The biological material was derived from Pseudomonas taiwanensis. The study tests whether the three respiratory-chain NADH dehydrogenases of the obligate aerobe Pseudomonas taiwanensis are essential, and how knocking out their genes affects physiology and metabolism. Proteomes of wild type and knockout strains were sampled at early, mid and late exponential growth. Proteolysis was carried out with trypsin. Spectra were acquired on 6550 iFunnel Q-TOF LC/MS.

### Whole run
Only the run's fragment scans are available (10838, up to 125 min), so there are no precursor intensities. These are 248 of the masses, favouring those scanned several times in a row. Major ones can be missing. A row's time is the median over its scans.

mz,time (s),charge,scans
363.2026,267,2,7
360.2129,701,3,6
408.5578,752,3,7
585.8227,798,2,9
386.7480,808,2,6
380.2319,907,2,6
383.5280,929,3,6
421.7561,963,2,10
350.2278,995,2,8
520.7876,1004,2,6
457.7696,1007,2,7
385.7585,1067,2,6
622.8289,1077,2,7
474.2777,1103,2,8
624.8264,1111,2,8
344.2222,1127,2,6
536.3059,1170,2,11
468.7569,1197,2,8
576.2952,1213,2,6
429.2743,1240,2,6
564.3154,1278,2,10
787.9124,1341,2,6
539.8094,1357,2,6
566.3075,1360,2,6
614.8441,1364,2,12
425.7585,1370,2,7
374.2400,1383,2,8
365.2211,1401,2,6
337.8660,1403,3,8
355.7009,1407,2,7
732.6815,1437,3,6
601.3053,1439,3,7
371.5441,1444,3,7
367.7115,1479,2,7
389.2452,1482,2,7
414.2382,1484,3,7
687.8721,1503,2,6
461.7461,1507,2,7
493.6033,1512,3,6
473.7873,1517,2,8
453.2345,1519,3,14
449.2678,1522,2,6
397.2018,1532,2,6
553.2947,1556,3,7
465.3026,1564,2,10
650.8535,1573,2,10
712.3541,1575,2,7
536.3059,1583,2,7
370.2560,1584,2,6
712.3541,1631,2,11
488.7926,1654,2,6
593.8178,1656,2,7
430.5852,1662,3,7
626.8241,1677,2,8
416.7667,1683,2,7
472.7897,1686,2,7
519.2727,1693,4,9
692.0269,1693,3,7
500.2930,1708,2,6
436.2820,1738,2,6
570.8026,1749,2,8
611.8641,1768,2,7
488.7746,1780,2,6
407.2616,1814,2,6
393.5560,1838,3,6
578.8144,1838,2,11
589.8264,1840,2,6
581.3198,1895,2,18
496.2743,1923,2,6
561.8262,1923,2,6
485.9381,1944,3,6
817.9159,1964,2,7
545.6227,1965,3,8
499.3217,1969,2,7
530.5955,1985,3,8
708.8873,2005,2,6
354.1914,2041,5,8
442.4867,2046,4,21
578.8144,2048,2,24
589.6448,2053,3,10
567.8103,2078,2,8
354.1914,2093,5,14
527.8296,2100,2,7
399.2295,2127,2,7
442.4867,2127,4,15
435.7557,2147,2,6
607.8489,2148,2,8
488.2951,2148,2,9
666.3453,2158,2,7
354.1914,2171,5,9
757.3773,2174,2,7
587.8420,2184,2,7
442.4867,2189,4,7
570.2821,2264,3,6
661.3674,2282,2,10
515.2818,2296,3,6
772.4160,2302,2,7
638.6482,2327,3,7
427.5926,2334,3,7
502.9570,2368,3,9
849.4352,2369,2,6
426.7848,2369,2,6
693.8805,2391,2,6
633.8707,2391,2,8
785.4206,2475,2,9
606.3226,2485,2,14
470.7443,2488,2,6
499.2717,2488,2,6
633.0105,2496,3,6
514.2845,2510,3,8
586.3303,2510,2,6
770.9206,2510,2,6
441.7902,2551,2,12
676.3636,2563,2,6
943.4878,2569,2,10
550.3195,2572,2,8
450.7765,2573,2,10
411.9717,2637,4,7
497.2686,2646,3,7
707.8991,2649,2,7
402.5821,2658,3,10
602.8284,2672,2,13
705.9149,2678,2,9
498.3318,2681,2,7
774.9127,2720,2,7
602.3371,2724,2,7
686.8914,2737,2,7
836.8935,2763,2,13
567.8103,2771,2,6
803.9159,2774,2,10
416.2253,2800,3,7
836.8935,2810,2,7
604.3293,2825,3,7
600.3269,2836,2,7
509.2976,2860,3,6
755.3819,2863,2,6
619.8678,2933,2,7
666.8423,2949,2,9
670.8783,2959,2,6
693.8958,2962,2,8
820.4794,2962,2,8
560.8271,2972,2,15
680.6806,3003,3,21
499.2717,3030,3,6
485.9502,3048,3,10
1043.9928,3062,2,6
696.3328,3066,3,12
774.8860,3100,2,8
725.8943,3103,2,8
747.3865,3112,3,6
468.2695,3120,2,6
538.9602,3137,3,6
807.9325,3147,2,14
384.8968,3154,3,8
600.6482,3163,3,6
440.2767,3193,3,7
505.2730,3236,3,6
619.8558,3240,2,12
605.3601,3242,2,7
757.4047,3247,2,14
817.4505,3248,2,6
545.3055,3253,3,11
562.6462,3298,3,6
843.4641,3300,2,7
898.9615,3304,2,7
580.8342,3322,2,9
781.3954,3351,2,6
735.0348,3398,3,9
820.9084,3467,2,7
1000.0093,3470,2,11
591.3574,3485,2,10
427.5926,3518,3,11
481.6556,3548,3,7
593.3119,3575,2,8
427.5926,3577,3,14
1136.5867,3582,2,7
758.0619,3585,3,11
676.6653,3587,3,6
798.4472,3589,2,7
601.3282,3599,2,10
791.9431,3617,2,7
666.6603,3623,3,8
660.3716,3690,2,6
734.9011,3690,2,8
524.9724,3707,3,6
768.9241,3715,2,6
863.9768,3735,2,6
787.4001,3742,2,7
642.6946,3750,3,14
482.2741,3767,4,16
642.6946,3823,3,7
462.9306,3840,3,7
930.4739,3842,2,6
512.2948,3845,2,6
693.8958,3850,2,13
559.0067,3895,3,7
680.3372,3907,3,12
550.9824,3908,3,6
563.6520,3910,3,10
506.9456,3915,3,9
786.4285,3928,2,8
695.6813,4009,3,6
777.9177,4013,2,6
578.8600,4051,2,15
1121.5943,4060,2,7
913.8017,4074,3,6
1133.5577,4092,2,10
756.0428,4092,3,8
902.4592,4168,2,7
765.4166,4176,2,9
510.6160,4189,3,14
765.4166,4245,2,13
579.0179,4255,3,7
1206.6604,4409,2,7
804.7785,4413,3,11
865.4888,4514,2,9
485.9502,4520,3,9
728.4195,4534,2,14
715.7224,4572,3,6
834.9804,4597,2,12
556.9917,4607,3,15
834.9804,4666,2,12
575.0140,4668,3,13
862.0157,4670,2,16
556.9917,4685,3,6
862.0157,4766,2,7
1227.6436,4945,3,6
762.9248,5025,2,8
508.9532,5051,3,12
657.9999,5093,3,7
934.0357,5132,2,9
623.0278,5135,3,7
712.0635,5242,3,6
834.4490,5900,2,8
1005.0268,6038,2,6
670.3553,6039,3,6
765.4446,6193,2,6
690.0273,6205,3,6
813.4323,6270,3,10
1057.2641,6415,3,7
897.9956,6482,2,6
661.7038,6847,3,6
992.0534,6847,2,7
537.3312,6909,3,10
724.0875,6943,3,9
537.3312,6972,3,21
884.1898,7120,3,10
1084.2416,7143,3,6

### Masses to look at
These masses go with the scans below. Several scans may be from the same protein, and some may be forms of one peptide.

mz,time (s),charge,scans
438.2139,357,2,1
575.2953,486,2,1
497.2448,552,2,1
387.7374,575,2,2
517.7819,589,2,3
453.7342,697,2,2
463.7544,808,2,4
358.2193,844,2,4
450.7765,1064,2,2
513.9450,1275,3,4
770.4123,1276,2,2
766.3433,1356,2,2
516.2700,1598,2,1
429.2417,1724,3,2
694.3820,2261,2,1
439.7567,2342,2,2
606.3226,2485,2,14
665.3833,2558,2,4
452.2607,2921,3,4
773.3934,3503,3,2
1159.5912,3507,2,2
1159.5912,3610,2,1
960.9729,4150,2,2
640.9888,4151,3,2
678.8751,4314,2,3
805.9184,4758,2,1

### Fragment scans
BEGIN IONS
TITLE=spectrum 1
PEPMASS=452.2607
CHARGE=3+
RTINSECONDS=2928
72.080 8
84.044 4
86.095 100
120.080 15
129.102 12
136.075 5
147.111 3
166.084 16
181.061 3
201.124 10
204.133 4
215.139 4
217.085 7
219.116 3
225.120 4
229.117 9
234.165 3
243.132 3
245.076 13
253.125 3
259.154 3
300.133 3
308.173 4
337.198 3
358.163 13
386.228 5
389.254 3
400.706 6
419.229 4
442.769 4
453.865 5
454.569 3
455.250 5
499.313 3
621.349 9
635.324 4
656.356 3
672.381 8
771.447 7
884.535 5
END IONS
Fragment annotation: none
Interpretation: unidentified

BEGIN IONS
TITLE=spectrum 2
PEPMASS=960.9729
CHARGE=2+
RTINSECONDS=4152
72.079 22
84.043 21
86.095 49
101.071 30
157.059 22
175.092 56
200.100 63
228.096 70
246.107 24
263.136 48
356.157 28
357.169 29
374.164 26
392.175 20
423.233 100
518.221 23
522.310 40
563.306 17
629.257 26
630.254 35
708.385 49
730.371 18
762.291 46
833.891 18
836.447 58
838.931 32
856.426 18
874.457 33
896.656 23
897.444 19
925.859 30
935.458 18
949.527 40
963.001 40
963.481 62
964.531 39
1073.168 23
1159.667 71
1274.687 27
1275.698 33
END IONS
Fragment annotation:
ion	m/z
y3	423.233
y4	522.310
y5	708.385
y6	836.447
y7	949.527
y9	1159.667
y10	1274.687
b3	246.107
b4	374.164
b6	518.221
b8	762.291
b2-H2O	157.059
b3-H2O	228.096
b4-H2O	356.157
b7-H2O	629.257
V immonium	72.079
L/I immonium	86.095
Q immonium	101.071
y10 isotope	1275.698
Interpretation: SSAQGSEDPILQWVTFR [0.99]
From: Chemotaxis protein CheW (ICN73_25060, A0A7L9GF45)

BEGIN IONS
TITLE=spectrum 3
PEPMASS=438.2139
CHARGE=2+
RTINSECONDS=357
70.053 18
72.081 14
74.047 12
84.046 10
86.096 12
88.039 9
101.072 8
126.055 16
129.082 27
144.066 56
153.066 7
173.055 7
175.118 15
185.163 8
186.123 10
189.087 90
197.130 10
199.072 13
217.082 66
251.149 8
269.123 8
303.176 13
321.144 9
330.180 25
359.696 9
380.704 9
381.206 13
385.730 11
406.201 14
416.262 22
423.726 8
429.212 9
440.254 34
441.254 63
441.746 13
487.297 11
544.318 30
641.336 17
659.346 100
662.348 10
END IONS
Fragment annotation:
ion	m/z
y1	175.118
y2	303.176
y3	416.262
y5	659.346
y5 2+	330.180
b2	217.082
y5-H2O	641.336
b2-H2O	199.072
a2	189.087
precursor-H2O 2+	429.212
E-H2O immonium	84.046
L/I immonium	86.096
D immonium	88.039
Q immonium	101.072
Interpretation: SEQDLQR [0.98]
From: Uncharacterized protein (ICN73_03160, A0A7L9GHN3)

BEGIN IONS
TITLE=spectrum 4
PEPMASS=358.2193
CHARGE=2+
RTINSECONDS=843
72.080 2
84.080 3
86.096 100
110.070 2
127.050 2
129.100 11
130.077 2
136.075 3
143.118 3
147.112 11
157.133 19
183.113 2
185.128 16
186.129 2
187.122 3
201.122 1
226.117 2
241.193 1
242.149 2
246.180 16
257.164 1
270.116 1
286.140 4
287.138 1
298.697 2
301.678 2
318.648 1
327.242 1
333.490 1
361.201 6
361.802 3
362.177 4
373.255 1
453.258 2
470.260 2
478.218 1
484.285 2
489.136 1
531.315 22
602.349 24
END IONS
Fragment annotation:
ion	m/z
y1	147.112
y2	246.180
y5	531.315
y6	602.349
y6 2+	301.678
b2	185.128
b3	242.149
b5	470.260
a2	157.133
int(GLD)	286.140
V immonium	72.080
K-NH3 immonium	84.080
L/I immonium	86.096
Interpretation: IAGLDVK [0.99]
From: Chaperone protein DnaK (dnaK, A0ABR6V3M9)

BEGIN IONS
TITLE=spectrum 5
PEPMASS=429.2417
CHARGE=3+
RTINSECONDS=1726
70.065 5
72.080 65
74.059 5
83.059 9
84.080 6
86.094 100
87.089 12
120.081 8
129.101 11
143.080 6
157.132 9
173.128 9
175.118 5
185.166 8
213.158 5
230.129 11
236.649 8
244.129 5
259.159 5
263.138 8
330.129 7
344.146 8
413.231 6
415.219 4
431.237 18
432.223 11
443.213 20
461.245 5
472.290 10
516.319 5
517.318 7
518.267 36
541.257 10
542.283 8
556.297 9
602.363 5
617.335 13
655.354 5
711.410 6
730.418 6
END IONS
Fragment annotation:
ion	m/z
y1	175.118
y4	461.245
y5	518.267
y6	617.335
y7	730.418
b3	344.146
b4	443.213
b5	556.297
a4	415.219
int(VI-CO)	185.166
int(VI)	213.158
int(DDV)	330.129
V immonium	72.080
T immonium	74.059
Interpretation: IDDVILVGGQTR [0.99]
From: Chaperone protein DnaK (dnaK, A0ABR6V3M9)

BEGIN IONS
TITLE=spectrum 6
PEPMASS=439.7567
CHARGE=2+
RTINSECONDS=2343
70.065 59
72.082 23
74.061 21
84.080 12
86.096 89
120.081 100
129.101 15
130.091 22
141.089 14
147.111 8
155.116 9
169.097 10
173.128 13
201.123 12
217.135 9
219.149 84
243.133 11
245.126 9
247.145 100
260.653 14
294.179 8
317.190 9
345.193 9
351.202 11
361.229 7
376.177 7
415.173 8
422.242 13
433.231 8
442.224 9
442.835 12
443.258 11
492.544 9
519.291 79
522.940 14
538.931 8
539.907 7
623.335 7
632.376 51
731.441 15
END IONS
Fragment annotation:
ion	m/z
y1	147.111
y2	294.179
y3	351.202
y4	422.242
y5	519.291
y6	632.376
y7	731.441
b2	247.145
y1-H2O	129.101
a2	219.149
int(PA)	169.097
P immonium	70.065
V immonium	72.082
K-NH3 immonium	84.080
L/I immonium	86.096
F immonium	120.081
Interpretation: FVIPAGFK [0.99]
From: Cupin domain-containing protein (HU747_09895, A0ABR6V5X8)

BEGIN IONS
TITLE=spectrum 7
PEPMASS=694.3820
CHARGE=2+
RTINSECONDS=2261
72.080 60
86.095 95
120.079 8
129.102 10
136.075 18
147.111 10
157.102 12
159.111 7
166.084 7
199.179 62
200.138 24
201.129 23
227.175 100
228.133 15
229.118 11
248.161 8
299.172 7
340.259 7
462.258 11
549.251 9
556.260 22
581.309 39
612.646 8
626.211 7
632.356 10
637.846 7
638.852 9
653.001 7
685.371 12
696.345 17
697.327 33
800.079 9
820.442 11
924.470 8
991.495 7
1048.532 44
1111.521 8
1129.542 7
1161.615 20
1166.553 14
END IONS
Fragment annotation:
ion	m/z
y1	147.111
y4	462.258
y6	632.356
y8	820.442
y10	991.495
y11	1048.532
y12	1161.615
y12 2+	581.309
y13 2+	637.846
b2	227.175
b3	340.259
y1-H2O	129.102
a2	199.179
int(LGG)	228.133
int(LD)	229.118
L/I immonium	86.095
Interpretation: ILLGGNTSGLDSLK [0.90]
From: Flagellar motor switch protein FliG (fliG, A0ABR6VAM0)

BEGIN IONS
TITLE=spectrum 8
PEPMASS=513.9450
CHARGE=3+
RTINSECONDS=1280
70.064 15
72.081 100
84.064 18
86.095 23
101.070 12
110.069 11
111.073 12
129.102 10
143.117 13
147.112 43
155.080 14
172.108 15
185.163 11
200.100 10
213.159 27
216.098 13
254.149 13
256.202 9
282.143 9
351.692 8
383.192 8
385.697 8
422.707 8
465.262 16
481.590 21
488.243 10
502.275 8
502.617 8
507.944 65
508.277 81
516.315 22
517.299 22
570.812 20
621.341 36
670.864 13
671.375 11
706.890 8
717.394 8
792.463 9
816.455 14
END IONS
Fragment annotation:
ion	m/z
y1	147.112
y7	792.463
y8 2+	465.262
y10 2+	570.812
y11 2+	621.341
y12 2+	670.864
b2	200.100
y1-H2O	129.102
b3-NH3	282.143
b4-NH3	383.192
b8-H2O 2+	422.707
a1	101.070
a2	172.108
precursor-H2O 3+	507.944
precursor-NH3 3+	508.277
int(TN)	216.098
P immonium	70.064
V immonium	72.081
L/I immonium	86.095
H immonium	110.069
Interpretation: QAVTNPHNTLFAVK [0.90]
From: Chaperone protein DnaK (dnaK, A0ABR6V3M9)

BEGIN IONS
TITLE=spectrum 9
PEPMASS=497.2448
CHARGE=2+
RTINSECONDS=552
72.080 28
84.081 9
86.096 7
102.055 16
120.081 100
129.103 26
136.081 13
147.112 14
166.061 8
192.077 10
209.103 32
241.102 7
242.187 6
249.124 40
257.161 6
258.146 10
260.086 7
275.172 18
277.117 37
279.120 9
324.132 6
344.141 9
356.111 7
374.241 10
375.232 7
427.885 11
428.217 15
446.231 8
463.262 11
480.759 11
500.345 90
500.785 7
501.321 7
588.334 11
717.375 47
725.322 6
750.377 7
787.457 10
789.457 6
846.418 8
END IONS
Fragment annotation:
ion	m/z
y1	147.112
y2	275.172
y3	374.241
y5	588.334
y6	717.375
y7	846.418
b2	277.117
y1-H2O	129.103
y2-H2O	257.161
y2-NH3	258.146
a2	249.124
int(EDV)	344.141
V immonium	72.080
K-NH3 immonium	84.081
E immonium	102.055
F immonium	120.081
Interpretation: FEEDVVQK [0.99]
From: Chaperone protein DnaK (dnaK, A0ABR6V3M9)

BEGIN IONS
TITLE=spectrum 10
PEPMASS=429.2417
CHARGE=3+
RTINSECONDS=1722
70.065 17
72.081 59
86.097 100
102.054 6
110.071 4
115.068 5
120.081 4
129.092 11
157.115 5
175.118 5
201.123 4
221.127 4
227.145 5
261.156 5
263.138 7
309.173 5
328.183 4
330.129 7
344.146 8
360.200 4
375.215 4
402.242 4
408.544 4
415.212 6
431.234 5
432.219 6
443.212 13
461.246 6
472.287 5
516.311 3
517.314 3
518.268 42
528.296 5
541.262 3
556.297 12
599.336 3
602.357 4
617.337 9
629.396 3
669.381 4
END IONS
The same precursor as scan 5 and at about the same time. Shared peaks include scan 5's b3, b4, b5, y1, y4, y5 and y6.
Fragment annotation:
ion	m/z
y1	175.118
y4	461.246
y5	518.268
y6	617.337
y6 2+	309.173
b3	344.146
b4	443.212
b5	556.297
b6	669.381
a2	201.123
int(DDV)	330.129
V immonium	72.081
L/I immonium	86.097
Interpretation: IDDVILVGGQTR [0.99]
From: Chaperone protein DnaK (dnaK, A0ABR6V3M9)

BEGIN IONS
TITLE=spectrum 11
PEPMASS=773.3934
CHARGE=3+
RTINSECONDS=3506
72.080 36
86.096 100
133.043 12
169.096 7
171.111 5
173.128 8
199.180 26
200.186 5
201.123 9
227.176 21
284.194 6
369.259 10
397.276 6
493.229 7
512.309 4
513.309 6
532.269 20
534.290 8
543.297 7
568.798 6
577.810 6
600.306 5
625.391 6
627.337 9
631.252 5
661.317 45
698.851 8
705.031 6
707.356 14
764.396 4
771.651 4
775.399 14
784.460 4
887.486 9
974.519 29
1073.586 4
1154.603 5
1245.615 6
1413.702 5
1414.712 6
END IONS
Fragment annotation:
ion	m/z
y5	532.269
y6	661.317
y8	887.486
y9	974.519
y10	1073.586
b2	227.176
b3	284.194
b5	512.309
b6	625.391
b12	1245.615
b14-H2O	1413.702
a2	199.180
int(SI-CO)	173.128
int(SI)	201.123
V immonium	72.080
L/I immonium	86.096
C(cam) immonium	133.043
b14-H2O isotope	1414.712
Interpretation: IIGIDLGTTNSC(+57.02)VSILEN(+0.98)GNVK [0.75]; IIGIDLGTTNSC(+57.02)VSILENGN(+0.98)VK [0.10]
The peaks do not settle the modification site.
From: Chaperone protein DnaK (dnaK, A0ABR6V3M9)

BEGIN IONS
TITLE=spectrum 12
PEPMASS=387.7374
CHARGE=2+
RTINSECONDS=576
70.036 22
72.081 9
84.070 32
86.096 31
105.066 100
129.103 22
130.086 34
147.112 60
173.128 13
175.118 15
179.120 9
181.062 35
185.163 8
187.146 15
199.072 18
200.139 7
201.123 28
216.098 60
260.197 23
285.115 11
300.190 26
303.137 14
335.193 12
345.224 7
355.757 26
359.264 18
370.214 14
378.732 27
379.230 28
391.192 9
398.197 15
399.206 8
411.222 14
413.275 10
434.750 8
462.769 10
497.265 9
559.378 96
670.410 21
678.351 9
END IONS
Fragment annotation:
ion	m/z
y1	147.112
y2	260.197
y3	359.264
y5	559.378
b2	216.098
y1-H2O	129.103
y1-NH3	130.086
y6-NH3	670.410
b2-NH3	199.072
b3-H2O	285.115
b4-H2O	398.197
b5-H2O	497.265
precursor-H2O 2+	378.732
precursor-NH3 2+	379.230
int(SI-CO)	173.128
int(SI)	201.123
int(SIV)	300.190
int(SIVI)	413.275
V immonium	72.081
L/I immonium	86.096
Interpretation: SQSIVIK [0.95]
From: Chaperone protein DnaK (dnaK, A0ABR6V3M9)

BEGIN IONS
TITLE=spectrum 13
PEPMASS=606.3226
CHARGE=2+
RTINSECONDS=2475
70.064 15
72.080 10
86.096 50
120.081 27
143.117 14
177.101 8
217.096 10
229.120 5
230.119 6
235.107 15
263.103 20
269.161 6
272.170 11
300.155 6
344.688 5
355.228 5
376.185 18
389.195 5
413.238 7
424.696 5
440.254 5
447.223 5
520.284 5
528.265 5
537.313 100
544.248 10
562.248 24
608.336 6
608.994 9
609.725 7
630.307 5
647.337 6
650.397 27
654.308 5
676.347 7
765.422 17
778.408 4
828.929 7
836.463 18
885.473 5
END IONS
Fragment annotation:
ion	m/z
y2	272.170
y4	440.254
y5	537.313
y5 2+	269.161
y6	650.397
y7	765.422
y8	836.463
b2	263.103
b3	376.185
b4	447.223
b5	562.248
y5-NH3	520.284
b5-H2O	544.248
a2	235.107
int(DL)	229.120
int(DLA)	300.155
int(LADI)	413.238
P immonium	70.064
L/I immonium	86.096
F immonium	120.081
Interpretation: FDLADIPPAPR [0.99]
From: Chaperone protein DnaK (dnaK, A0ABR6V3M9)

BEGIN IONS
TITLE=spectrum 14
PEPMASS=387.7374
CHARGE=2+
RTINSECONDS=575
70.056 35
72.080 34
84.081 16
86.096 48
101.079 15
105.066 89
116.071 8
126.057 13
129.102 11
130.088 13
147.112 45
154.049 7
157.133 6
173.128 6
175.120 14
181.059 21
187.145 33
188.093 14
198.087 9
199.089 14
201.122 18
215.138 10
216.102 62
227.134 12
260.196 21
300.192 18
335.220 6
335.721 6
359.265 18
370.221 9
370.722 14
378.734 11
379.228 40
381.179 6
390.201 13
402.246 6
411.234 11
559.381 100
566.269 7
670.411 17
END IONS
Same precursor as scan 12 and at about the same time. Recurring here: that scan's y1, y2, y3 and y5.
Fragment annotation:
ion	m/z
y1	147.112
y2	260.196
y3	359.265
y5	559.381
y1-H2O	129.102
y1-NH3	130.088
y6-NH3	670.411
y6-H2O 2+	335.220
b2-H2O	198.087
precursor-H2O 2+	378.734
precursor-NH3 2+	379.228
int(SI-CO)	173.128
int(SI)	201.122
int(SIV)	300.192
V immonium	72.080
K-NH3 immonium	84.081
L/I immonium	86.096
Interpretation: SQSIVIK [0.95]
From: Chaperone protein DnaK (dnaK, A0ABR6V3M9)

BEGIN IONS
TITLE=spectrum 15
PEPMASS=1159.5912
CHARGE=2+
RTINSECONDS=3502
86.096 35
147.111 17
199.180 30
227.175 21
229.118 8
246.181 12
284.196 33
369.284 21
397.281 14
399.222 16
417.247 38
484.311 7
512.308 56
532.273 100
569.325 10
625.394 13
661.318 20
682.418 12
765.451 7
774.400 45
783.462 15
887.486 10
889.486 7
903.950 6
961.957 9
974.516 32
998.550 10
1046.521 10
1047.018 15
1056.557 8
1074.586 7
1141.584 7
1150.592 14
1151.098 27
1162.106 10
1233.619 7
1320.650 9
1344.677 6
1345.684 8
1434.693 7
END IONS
Fragment annotation:
ion	m/z
y1	147.111
y2	246.181
y4	417.247
y5	532.273
y6	661.318
y7	774.400
y8	887.486
y9	974.516
y11	1233.619
y12	1320.650
y13	1434.693
y17 2+	903.950
y20 2+	1046.521
b2	227.175
b3	284.196
b4	397.281
b5	512.308
b6	625.394
b7	682.418
b8	783.462
b10	998.550
b13	1344.677
y10-NH3	1056.557
b8-H2O	765.451
a2	199.180
a4	369.284
a5	484.311
precursor-H2O 2+	1150.592
precursor-NH3 2+	1151.098
int(ID)	229.118
int(IGID)	399.222
L/I immonium	86.096
y20 2+ isotope	1047.018
b13 isotope	1345.684
Interpretation: IIGIDLGTTNSC(+57.02)VSILEN(+0.98)GNVK [0.98]
From: Chaperone protein DnaK (dnaK, A0ABR6V3M9)

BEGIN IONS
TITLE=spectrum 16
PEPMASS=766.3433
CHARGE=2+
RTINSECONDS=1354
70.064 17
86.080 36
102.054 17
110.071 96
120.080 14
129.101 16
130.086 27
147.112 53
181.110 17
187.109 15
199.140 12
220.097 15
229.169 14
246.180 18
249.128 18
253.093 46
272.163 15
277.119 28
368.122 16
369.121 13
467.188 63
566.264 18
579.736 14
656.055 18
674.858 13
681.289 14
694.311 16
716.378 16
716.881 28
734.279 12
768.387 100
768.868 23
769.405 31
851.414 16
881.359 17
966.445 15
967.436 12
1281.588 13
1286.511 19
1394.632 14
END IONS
Fragment annotation:
ion	m/z
y1	147.112
y2	246.180
y7	851.414
y8	966.445
y12	1394.632
b2	253.093
b3	368.122
b4	467.188
b5	566.264
b6	681.289
b8	881.359
b11	1286.511
y1-H2O	129.101
y1-NH3	130.086
int(EF)	277.119
E immonium	102.054
H immonium	110.071
F immonium	120.080
Interpretation: HDDVVDAEFEEVK [0.99]
From: Chaperone protein DnaK (dnaK, A0ABR6V3M9)

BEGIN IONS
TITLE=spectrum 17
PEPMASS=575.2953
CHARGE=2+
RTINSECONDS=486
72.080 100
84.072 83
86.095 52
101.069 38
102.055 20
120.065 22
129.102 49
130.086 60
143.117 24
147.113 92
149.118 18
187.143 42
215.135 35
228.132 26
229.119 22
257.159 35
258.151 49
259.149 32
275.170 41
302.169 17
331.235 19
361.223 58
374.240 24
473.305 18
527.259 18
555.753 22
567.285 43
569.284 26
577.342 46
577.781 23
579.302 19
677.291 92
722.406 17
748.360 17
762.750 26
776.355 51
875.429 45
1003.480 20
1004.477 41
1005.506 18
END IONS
Relative to scan 9, the neutral mass is about 156.10 Da heavier. Recurring here: scan 9's y1, y2 and y3.
Fragment annotation:
ion	m/z
y1	147.113
y2	275.170
y3	374.240
y4	473.305
b5	677.291
b6	776.355
b7	875.429
b8	1003.480
y1-H2O	129.102
y1-NH3	130.086
y2-H2O	257.159
a6	748.360
V immonium	72.080
E immonium	102.055
Interpretation: RFEEDVVQK [0.99]
From: Chaperone protein DnaK (dnaK, A0ABR6V3M9)

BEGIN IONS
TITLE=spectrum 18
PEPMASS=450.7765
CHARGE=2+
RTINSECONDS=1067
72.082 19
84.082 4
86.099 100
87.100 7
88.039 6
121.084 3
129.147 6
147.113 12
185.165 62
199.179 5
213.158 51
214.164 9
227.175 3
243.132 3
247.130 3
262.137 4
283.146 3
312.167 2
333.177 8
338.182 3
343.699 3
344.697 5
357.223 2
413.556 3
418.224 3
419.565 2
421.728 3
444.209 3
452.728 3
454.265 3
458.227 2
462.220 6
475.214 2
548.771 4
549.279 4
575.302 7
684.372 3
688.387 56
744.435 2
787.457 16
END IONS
Fragment annotation:
ion	m/z
y1	147.113
y2	262.137
y3	333.177
y4	462.220
y5	575.302
y6	688.387
y6 2+	344.697
y7	787.457
b2	213.158
y4-H2O	444.209
a2	185.165
int(II-CO)	199.179
int(II)	227.175
int(IE)	243.132
V immonium	72.082
K-NH3 immonium	84.082
D immonium	88.039
Interpretation: IVIIEADK [0.90]
From: Chemotaxis protein CheW (ICN73_25060, A0A7L9GF45)

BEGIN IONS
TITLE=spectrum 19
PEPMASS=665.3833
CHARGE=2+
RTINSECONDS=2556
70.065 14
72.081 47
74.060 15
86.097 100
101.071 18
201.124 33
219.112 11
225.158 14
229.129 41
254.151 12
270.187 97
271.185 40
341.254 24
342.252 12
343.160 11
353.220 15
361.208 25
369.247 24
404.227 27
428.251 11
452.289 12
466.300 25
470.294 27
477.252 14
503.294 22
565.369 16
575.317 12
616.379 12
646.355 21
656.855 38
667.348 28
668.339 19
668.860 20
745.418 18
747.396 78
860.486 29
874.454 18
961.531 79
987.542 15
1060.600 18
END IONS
Fragment annotation:
ion	m/z
y5	575.317
y6	646.355
y7	747.396
y8	860.486
y9	961.531
y10	1060.600
b4	369.247
b5	470.294
b5-H2O	452.289
b6-H2O	565.369
a4	341.254
int(VT)	201.124
V immonium	72.081
T immonium	74.060
L/I immonium	86.097
Interpretation: VGLVTITAVDVSR [0.99]
From: Ribosome-binding factor A (rbfA, A0ABR6V3N7)

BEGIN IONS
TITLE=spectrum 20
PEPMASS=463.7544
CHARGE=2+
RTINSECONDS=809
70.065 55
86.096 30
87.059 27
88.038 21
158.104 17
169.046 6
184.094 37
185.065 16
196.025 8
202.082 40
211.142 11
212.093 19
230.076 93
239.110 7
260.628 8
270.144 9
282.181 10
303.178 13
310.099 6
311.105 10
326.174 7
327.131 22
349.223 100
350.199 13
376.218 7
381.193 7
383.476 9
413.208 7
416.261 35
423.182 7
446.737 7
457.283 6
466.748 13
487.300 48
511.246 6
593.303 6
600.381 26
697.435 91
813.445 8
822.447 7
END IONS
Fragment annotation:
ion	m/z
y2	303.178
y3	416.261
y4	487.300
y5	600.381
y6	697.435
y6 2+	349.223
b2	230.076
b3	327.131
b5	511.246
b3-NH3	310.099
b4-NH3	423.182
a2	202.082
int(PL)	211.142
int(PLA)	282.181
P immonium	70.065
L/I immonium	86.096
D immonium	88.038
Interpretation: NDPLALQR [0.99]
From: Chaperone protein DnaK (dnaK, A0ABR6V3M9)

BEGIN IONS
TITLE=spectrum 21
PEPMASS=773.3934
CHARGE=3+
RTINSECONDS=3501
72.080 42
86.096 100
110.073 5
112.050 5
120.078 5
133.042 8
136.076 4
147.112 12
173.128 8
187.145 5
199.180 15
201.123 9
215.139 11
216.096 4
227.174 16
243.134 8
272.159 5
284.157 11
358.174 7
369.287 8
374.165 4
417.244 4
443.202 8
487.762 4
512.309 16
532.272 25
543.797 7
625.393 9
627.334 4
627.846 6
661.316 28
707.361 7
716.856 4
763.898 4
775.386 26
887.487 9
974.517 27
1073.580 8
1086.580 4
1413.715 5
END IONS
The same neutral mass as scan 15, in a different charge state and at about the same time. Shared peaks include that scan's b5, b6, y1, y4, y5, y6, y8 and y9.
Fragment annotation:
ion	m/z
y1	147.112
y4	417.244
y5	532.272
y6	661.316
y8	887.487
y9	974.517
y9 2+	487.762
y10	1073.580
b2	227.174
b5	512.309
b6	625.393
b14-H2O	1413.715
a2	199.180
int(SI-CO)	173.128
int(SI)	201.123
int(LE-CO)	215.139
int(TN)	216.096
int(LE)	243.134
int(LGT)	272.159
int(GTTN)	374.165
V immonium	72.080
L/I immonium	86.096
C(cam) immonium	133.042
Interpretation: IIGIDLGTTNSC(+57.02)VSILEN(+0.98)GNVK [0.90]
From: Chaperone protein DnaK (dnaK, A0ABR6V3M9)

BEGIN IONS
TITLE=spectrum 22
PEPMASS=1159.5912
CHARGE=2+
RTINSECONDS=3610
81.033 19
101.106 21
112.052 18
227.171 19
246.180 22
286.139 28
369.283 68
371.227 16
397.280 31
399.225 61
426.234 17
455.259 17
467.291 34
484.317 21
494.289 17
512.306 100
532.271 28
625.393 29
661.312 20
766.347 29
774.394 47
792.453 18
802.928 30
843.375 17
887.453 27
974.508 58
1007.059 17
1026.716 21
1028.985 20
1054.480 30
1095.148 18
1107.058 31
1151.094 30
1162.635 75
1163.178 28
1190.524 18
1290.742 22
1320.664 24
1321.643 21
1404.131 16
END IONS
Fragment annotation:
ion	m/z
y2	246.180
y5	532.271
y6	661.312
y7	774.394
y9	974.508
y12	1320.664
b2	227.171
b4	397.280
b5	512.306
b6	625.393
b5-H2O	494.289
a4	369.283
precursor-NH3 2+	1151.094
int(GID)	286.139
int(IGID)	399.225
K immonium	101.106
Interpretation: IIGIDLGTTNSC(+57.02)VSILEN(+0.98)GNVK [0.45]; IIGIDLGTTNSC(+57.02)VSILENGN(+0.98)VK [0.40]
The peaks do not settle the modification site.
From: Chaperone protein DnaK (dnaK, A0ABR6V3M9)

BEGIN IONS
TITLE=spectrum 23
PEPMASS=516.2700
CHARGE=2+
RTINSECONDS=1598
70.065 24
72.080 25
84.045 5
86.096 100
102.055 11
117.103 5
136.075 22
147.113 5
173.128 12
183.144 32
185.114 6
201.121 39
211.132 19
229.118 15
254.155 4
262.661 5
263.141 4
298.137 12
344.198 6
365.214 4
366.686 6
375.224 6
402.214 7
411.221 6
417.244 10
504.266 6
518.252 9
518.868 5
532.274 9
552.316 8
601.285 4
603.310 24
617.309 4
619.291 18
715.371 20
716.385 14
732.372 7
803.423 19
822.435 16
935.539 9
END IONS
Fragment annotation:
ion	m/z
y3	417.244
y4	532.274
y5	603.310
y6	716.385
y7	803.423
y7 2+	402.214
b2	229.118
b3-H2O	298.137
b4-H2O	411.221
a1	102.055
a2	201.121
V immonium	72.080
E-H2O immonium	84.045
L/I immonium	86.096
Interpretation: EVSLADLER [0.90]
From: Cell division protein FtsA (ftsA, A0A7L9GLS0)

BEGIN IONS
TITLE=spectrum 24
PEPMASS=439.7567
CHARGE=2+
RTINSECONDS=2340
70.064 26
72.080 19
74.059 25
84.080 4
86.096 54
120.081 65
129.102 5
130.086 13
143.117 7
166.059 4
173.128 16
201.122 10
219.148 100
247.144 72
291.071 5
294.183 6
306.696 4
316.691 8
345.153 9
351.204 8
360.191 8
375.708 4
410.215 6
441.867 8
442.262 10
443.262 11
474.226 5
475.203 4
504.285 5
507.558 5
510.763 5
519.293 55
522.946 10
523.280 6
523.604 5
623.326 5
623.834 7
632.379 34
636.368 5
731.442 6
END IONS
Same precursor as scan 6 and at about the same time. Recurring here: scan 6's b2, y2, y3, y5, y6 and y7.
Fragment annotation:
ion	m/z
y2	294.183
y3	351.204
y5	519.293
y6	632.379
y6 2+	316.691
y7	731.442
b2	247.144
y1-H2O	129.102
y1-NH3	130.086
a2	219.148
P immonium	70.064
V immonium	72.080
K-NH3 immonium	84.080
L/I immonium	86.096
F immonium	120.081
Interpretation: FVIPAGFK [0.99]
From: Cupin domain-containing protein (HU747_09895, A0ABR6V5X8)

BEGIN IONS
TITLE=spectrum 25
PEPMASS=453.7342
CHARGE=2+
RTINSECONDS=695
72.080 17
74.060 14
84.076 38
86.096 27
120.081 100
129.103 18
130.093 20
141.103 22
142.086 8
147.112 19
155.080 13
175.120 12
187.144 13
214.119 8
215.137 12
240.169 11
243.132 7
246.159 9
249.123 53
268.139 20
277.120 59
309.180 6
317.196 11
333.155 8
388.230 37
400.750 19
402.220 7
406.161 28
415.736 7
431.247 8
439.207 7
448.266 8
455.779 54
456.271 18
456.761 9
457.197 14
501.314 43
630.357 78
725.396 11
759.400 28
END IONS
Fragment annotation:
ion	m/z
y1	175.120
y2	246.159
y3	317.196
y4	388.230
y5	501.314
y6	630.357
y7	759.400
b2	277.120
b3	406.161
a2	249.123
int(AAA)	214.119
int(EL)	243.132
L/I immonium	86.096
F immonium	120.081
Interpretation: FEELAAAR [0.99]
From: Chaperone protein DnaK (dnaK, A0ABR6V3M9)

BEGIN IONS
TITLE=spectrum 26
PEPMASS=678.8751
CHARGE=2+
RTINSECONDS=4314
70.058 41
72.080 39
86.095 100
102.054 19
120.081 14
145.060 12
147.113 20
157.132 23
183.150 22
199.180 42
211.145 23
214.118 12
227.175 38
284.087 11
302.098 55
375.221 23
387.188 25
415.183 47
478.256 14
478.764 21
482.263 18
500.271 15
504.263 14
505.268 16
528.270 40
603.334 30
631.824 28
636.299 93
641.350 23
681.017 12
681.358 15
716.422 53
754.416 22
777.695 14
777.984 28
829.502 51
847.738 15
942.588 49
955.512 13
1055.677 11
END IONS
Fragment annotation:
ion	m/z
y1	147.113
y3	375.221
y4	504.263
y5	603.334
y6	716.422
y7	829.502
y8	942.588
y9	1055.677
b3	302.098
b4	415.183
b5	528.270
b6	641.350
b3-H2O	284.087
a2	145.060
a4	387.188
a5	500.271
int(LL-CO)	199.180
int(LL)	227.175
V immonium	72.080
L/I immonium	86.095
E immonium	102.054
Interpretation: N(+0.98)GELLILVELDK [0.90]
From: Chemotaxis protein CheW (ICN73_25060, A0A7L9GF45)

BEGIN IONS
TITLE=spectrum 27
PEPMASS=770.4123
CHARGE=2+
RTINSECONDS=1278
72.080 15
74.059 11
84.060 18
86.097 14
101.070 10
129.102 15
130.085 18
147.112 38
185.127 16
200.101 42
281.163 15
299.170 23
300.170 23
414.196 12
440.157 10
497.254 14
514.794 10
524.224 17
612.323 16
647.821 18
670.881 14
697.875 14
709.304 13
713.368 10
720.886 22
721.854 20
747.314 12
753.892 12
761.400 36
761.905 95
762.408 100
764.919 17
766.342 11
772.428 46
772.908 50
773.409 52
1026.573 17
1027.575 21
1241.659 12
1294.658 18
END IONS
Fragment annotation:
ion	m/z
y1	147.112
y9	1026.573
y11	1241.659
y12 2+	670.881
b2	200.101
b3	299.170
b11 2+	612.323
b12	1294.658
b12 2+	647.821
y1-H2O	129.102
y1-NH3	130.085
y13-NH3 2+	697.875
b3-H2O	281.163
a1	101.070
precursor-H2O 2+	761.400
precursor-NH3 2+	761.905
V immonium	72.080
T immonium	74.059
L/I immonium	86.097
precursor-NH3 2+ isotope	762.408
y9 isotope	1027.575
Interpretation: QAVTNPHNTLFAVK [0.90]
From: Chaperone protein DnaK (dnaK, A0ABR6V3M9)

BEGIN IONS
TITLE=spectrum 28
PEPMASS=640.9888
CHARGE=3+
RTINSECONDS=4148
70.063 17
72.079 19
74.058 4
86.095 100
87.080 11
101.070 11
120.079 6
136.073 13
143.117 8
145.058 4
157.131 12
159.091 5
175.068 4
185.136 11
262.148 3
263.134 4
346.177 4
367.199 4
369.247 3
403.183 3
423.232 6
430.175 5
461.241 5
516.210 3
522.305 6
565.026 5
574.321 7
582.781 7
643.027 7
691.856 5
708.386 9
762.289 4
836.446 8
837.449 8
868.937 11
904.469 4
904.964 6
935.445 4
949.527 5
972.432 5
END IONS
Same neutral mass as scan 2, at another charge and at about the same time. Recurring here: scan 2's b8, y3, y4, y5, y6 and y7.
Fragment annotation:
ion	m/z
y3	423.232
y4	522.305
y5	708.386
y6	836.446
y7	949.527
b2	175.068
b8	762.289
b10	972.432
y5-NH3 2+	346.177
P immonium	70.063
V immonium	72.079
L/I immonium	86.095
Q immonium	101.070
F immonium	120.079
W immonium	159.091
y6 isotope	837.449
Interpretation: SSAQGSEDPILQWVTFR [0.90]
From: Chemotaxis protein CheW (ICN73_25060, A0A7L9GF45)

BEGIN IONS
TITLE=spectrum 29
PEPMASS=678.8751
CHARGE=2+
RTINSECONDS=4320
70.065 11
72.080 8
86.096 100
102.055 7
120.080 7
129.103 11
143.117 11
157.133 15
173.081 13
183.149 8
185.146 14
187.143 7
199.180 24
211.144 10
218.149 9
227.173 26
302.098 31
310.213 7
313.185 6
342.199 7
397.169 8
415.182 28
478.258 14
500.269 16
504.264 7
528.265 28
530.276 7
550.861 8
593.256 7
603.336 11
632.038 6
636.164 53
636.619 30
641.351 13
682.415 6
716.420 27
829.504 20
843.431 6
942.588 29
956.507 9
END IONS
Same precursor as scan 26 and at about the same time. The peaks in common include that scan's b4, b5, b6, y4, y5, y6, y7 and y8.
Fragment annotation:
ion	m/z
y4	504.264
y5	603.336
y6	716.420
y7	829.504
y8	942.588
b3	302.098
b4	415.182
b5	528.265
b6	641.351
y1-H2O	129.103
b4-H2O	397.169
a5	500.269
int(LL-CO)	199.180
int(LL)	227.173
int(LVE)	342.199
V immonium	72.080
L/I immonium	86.096
E immonium	102.055
Interpretation: N(+0.98)GELLILVELDK [0.90]
From: Chemotaxis protein CheW (ICN73_25060, A0A7L9GF45)

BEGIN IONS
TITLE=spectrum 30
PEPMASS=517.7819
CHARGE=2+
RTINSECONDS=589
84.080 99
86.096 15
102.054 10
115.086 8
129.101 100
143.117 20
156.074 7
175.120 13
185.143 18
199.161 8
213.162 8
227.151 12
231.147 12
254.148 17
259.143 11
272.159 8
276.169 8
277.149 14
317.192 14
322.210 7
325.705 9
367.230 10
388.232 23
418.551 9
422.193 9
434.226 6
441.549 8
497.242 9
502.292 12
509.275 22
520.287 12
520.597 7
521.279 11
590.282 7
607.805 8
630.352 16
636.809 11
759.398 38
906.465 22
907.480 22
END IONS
Compared with scan 25, the neutral mass is about 128.10 Da heavier. Shared peaks include scan 25's y1, y3, y4, y6 and y7.
Fragment annotation:
ion	m/z
y1	175.120
y3	317.192
y4	388.232
y6	630.352
y7	759.398
y8	906.465
b2	276.169
b2-NH3	259.143
precursor-NH3 2+	509.275
K-NH3 immonium	84.080
L/I immonium	86.096
E immonium	102.054
Interpretation: KFEELAAAR [0.99]
From: Chaperone protein DnaK (dnaK, A0ABR6V3M9)

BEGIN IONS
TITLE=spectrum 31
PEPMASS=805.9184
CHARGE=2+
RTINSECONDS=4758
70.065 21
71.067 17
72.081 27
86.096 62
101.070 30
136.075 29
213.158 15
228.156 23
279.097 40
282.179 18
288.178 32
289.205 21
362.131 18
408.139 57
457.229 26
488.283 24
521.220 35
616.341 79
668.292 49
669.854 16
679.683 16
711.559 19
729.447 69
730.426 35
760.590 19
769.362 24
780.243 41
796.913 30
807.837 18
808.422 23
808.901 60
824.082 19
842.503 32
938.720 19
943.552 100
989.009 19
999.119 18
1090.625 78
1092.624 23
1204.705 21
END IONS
Fragment annotation:
ion	m/z
y4	488.283
y5	616.341
y7	842.503
y8	943.552
y9	1090.625
b2	279.097
b3	408.139
b4	521.220
b5	668.292
precursor-H2O 2+	796.913
L/I immonium	86.096
Q immonium	101.070
Y immonium	136.075
Interpretation: YDELFTLIQAELR [0.99]
From: Cell division protein FtsA (ftsA, A0A7L9GLS0)

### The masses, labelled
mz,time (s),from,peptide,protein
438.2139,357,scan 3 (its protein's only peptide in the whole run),SEQDLQR,Uncharacterized protein (A0A7L9GHN3) (rests on one peptide)
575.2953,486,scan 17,RFEEDVVQK,dnaK
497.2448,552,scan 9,FEEDVVQK,dnaK
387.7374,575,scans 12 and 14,SQSIVIK,dnaK
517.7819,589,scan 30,KFEELAAAR,dnaK
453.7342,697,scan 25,FEELAAAR,dnaK
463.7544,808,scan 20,NDPLALQR,dnaK
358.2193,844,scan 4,IAGLDVK,dnaK
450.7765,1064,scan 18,IVIIEADK,Chemotaxis protein CheW (A0A7L9GF45)
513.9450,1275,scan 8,QAVTNPHNTLFAVK,dnaK
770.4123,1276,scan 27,QAVTNPHNTLFAVK,dnaK
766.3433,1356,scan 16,HDDVVDAEFEEVK,dnaK
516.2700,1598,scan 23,EVSLADLER,ftsA
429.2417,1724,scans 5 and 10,IDDVILVGGQTR,dnaK
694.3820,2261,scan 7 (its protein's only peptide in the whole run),ILLGGNTSGLDSLK,fliG (rests on one peptide)
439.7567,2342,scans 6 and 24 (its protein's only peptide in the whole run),FVIPAGFK,Cupin domain-containing protein (A0ABR6V5X8) (rests on one peptide)
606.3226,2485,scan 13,FDLADIPPAPR,dnaK
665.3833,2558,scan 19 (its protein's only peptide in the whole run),VGLVTITAVDVSR,rbfA (rests on one peptide)
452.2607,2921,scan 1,unknown,-
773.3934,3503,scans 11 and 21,IIGIDLGTTNSC(+57.02)VSILEN(+0.98)GNVK,dnaK
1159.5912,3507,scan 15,IIGIDLGTTNSC(+57.02)VSILEN(+0.98)GNVK,dnaK
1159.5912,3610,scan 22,IIGIDLGTTNSC(+57.02)VSILEN(+0.98)GNVK (site uncertain),dnaK
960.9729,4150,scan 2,SSAQGSEDPILQWVTFR,Chemotaxis protein CheW (A0A7L9GF45)
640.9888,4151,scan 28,SSAQGSEDPILQWVTFR,Chemotaxis protein CheW (A0A7L9GF45)
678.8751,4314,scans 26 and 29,N(+0.98)GELLILVELDK,Chemotaxis protein CheW (A0A7L9GF45)
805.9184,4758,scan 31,YDELFTLIQAELR,ftsA

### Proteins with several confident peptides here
- Scans 2, 18, 26, 28 and 29: 3 peptides of Chemotaxis protein CheW (ICN73_25060, A0A7L9GF45). These scans cover residues 4-20, 85-92 and 135-146 of its 159 residues.
- Scans 4, 5, 8, 9, 10, 11, 12, 13, 14, 15, 16, 17, 20, 21, 22, 25, 27 and 30: 12 peptides of Chaperone protein DnaK (dnaK, A0ABR6V3M9). These scans cover residues 4-25, 57-70, 76-84, 160-166, 254-261, 334-345, 457-467, 496-502, 528-536 and 623-635 of its 640 residues.
- Scans 23 and 31: 2 peptides of Cell division protein FtsA (ftsA, A0A7L9GLS0). These scans cover residues 103-111 and 301-313 of its 420 residues.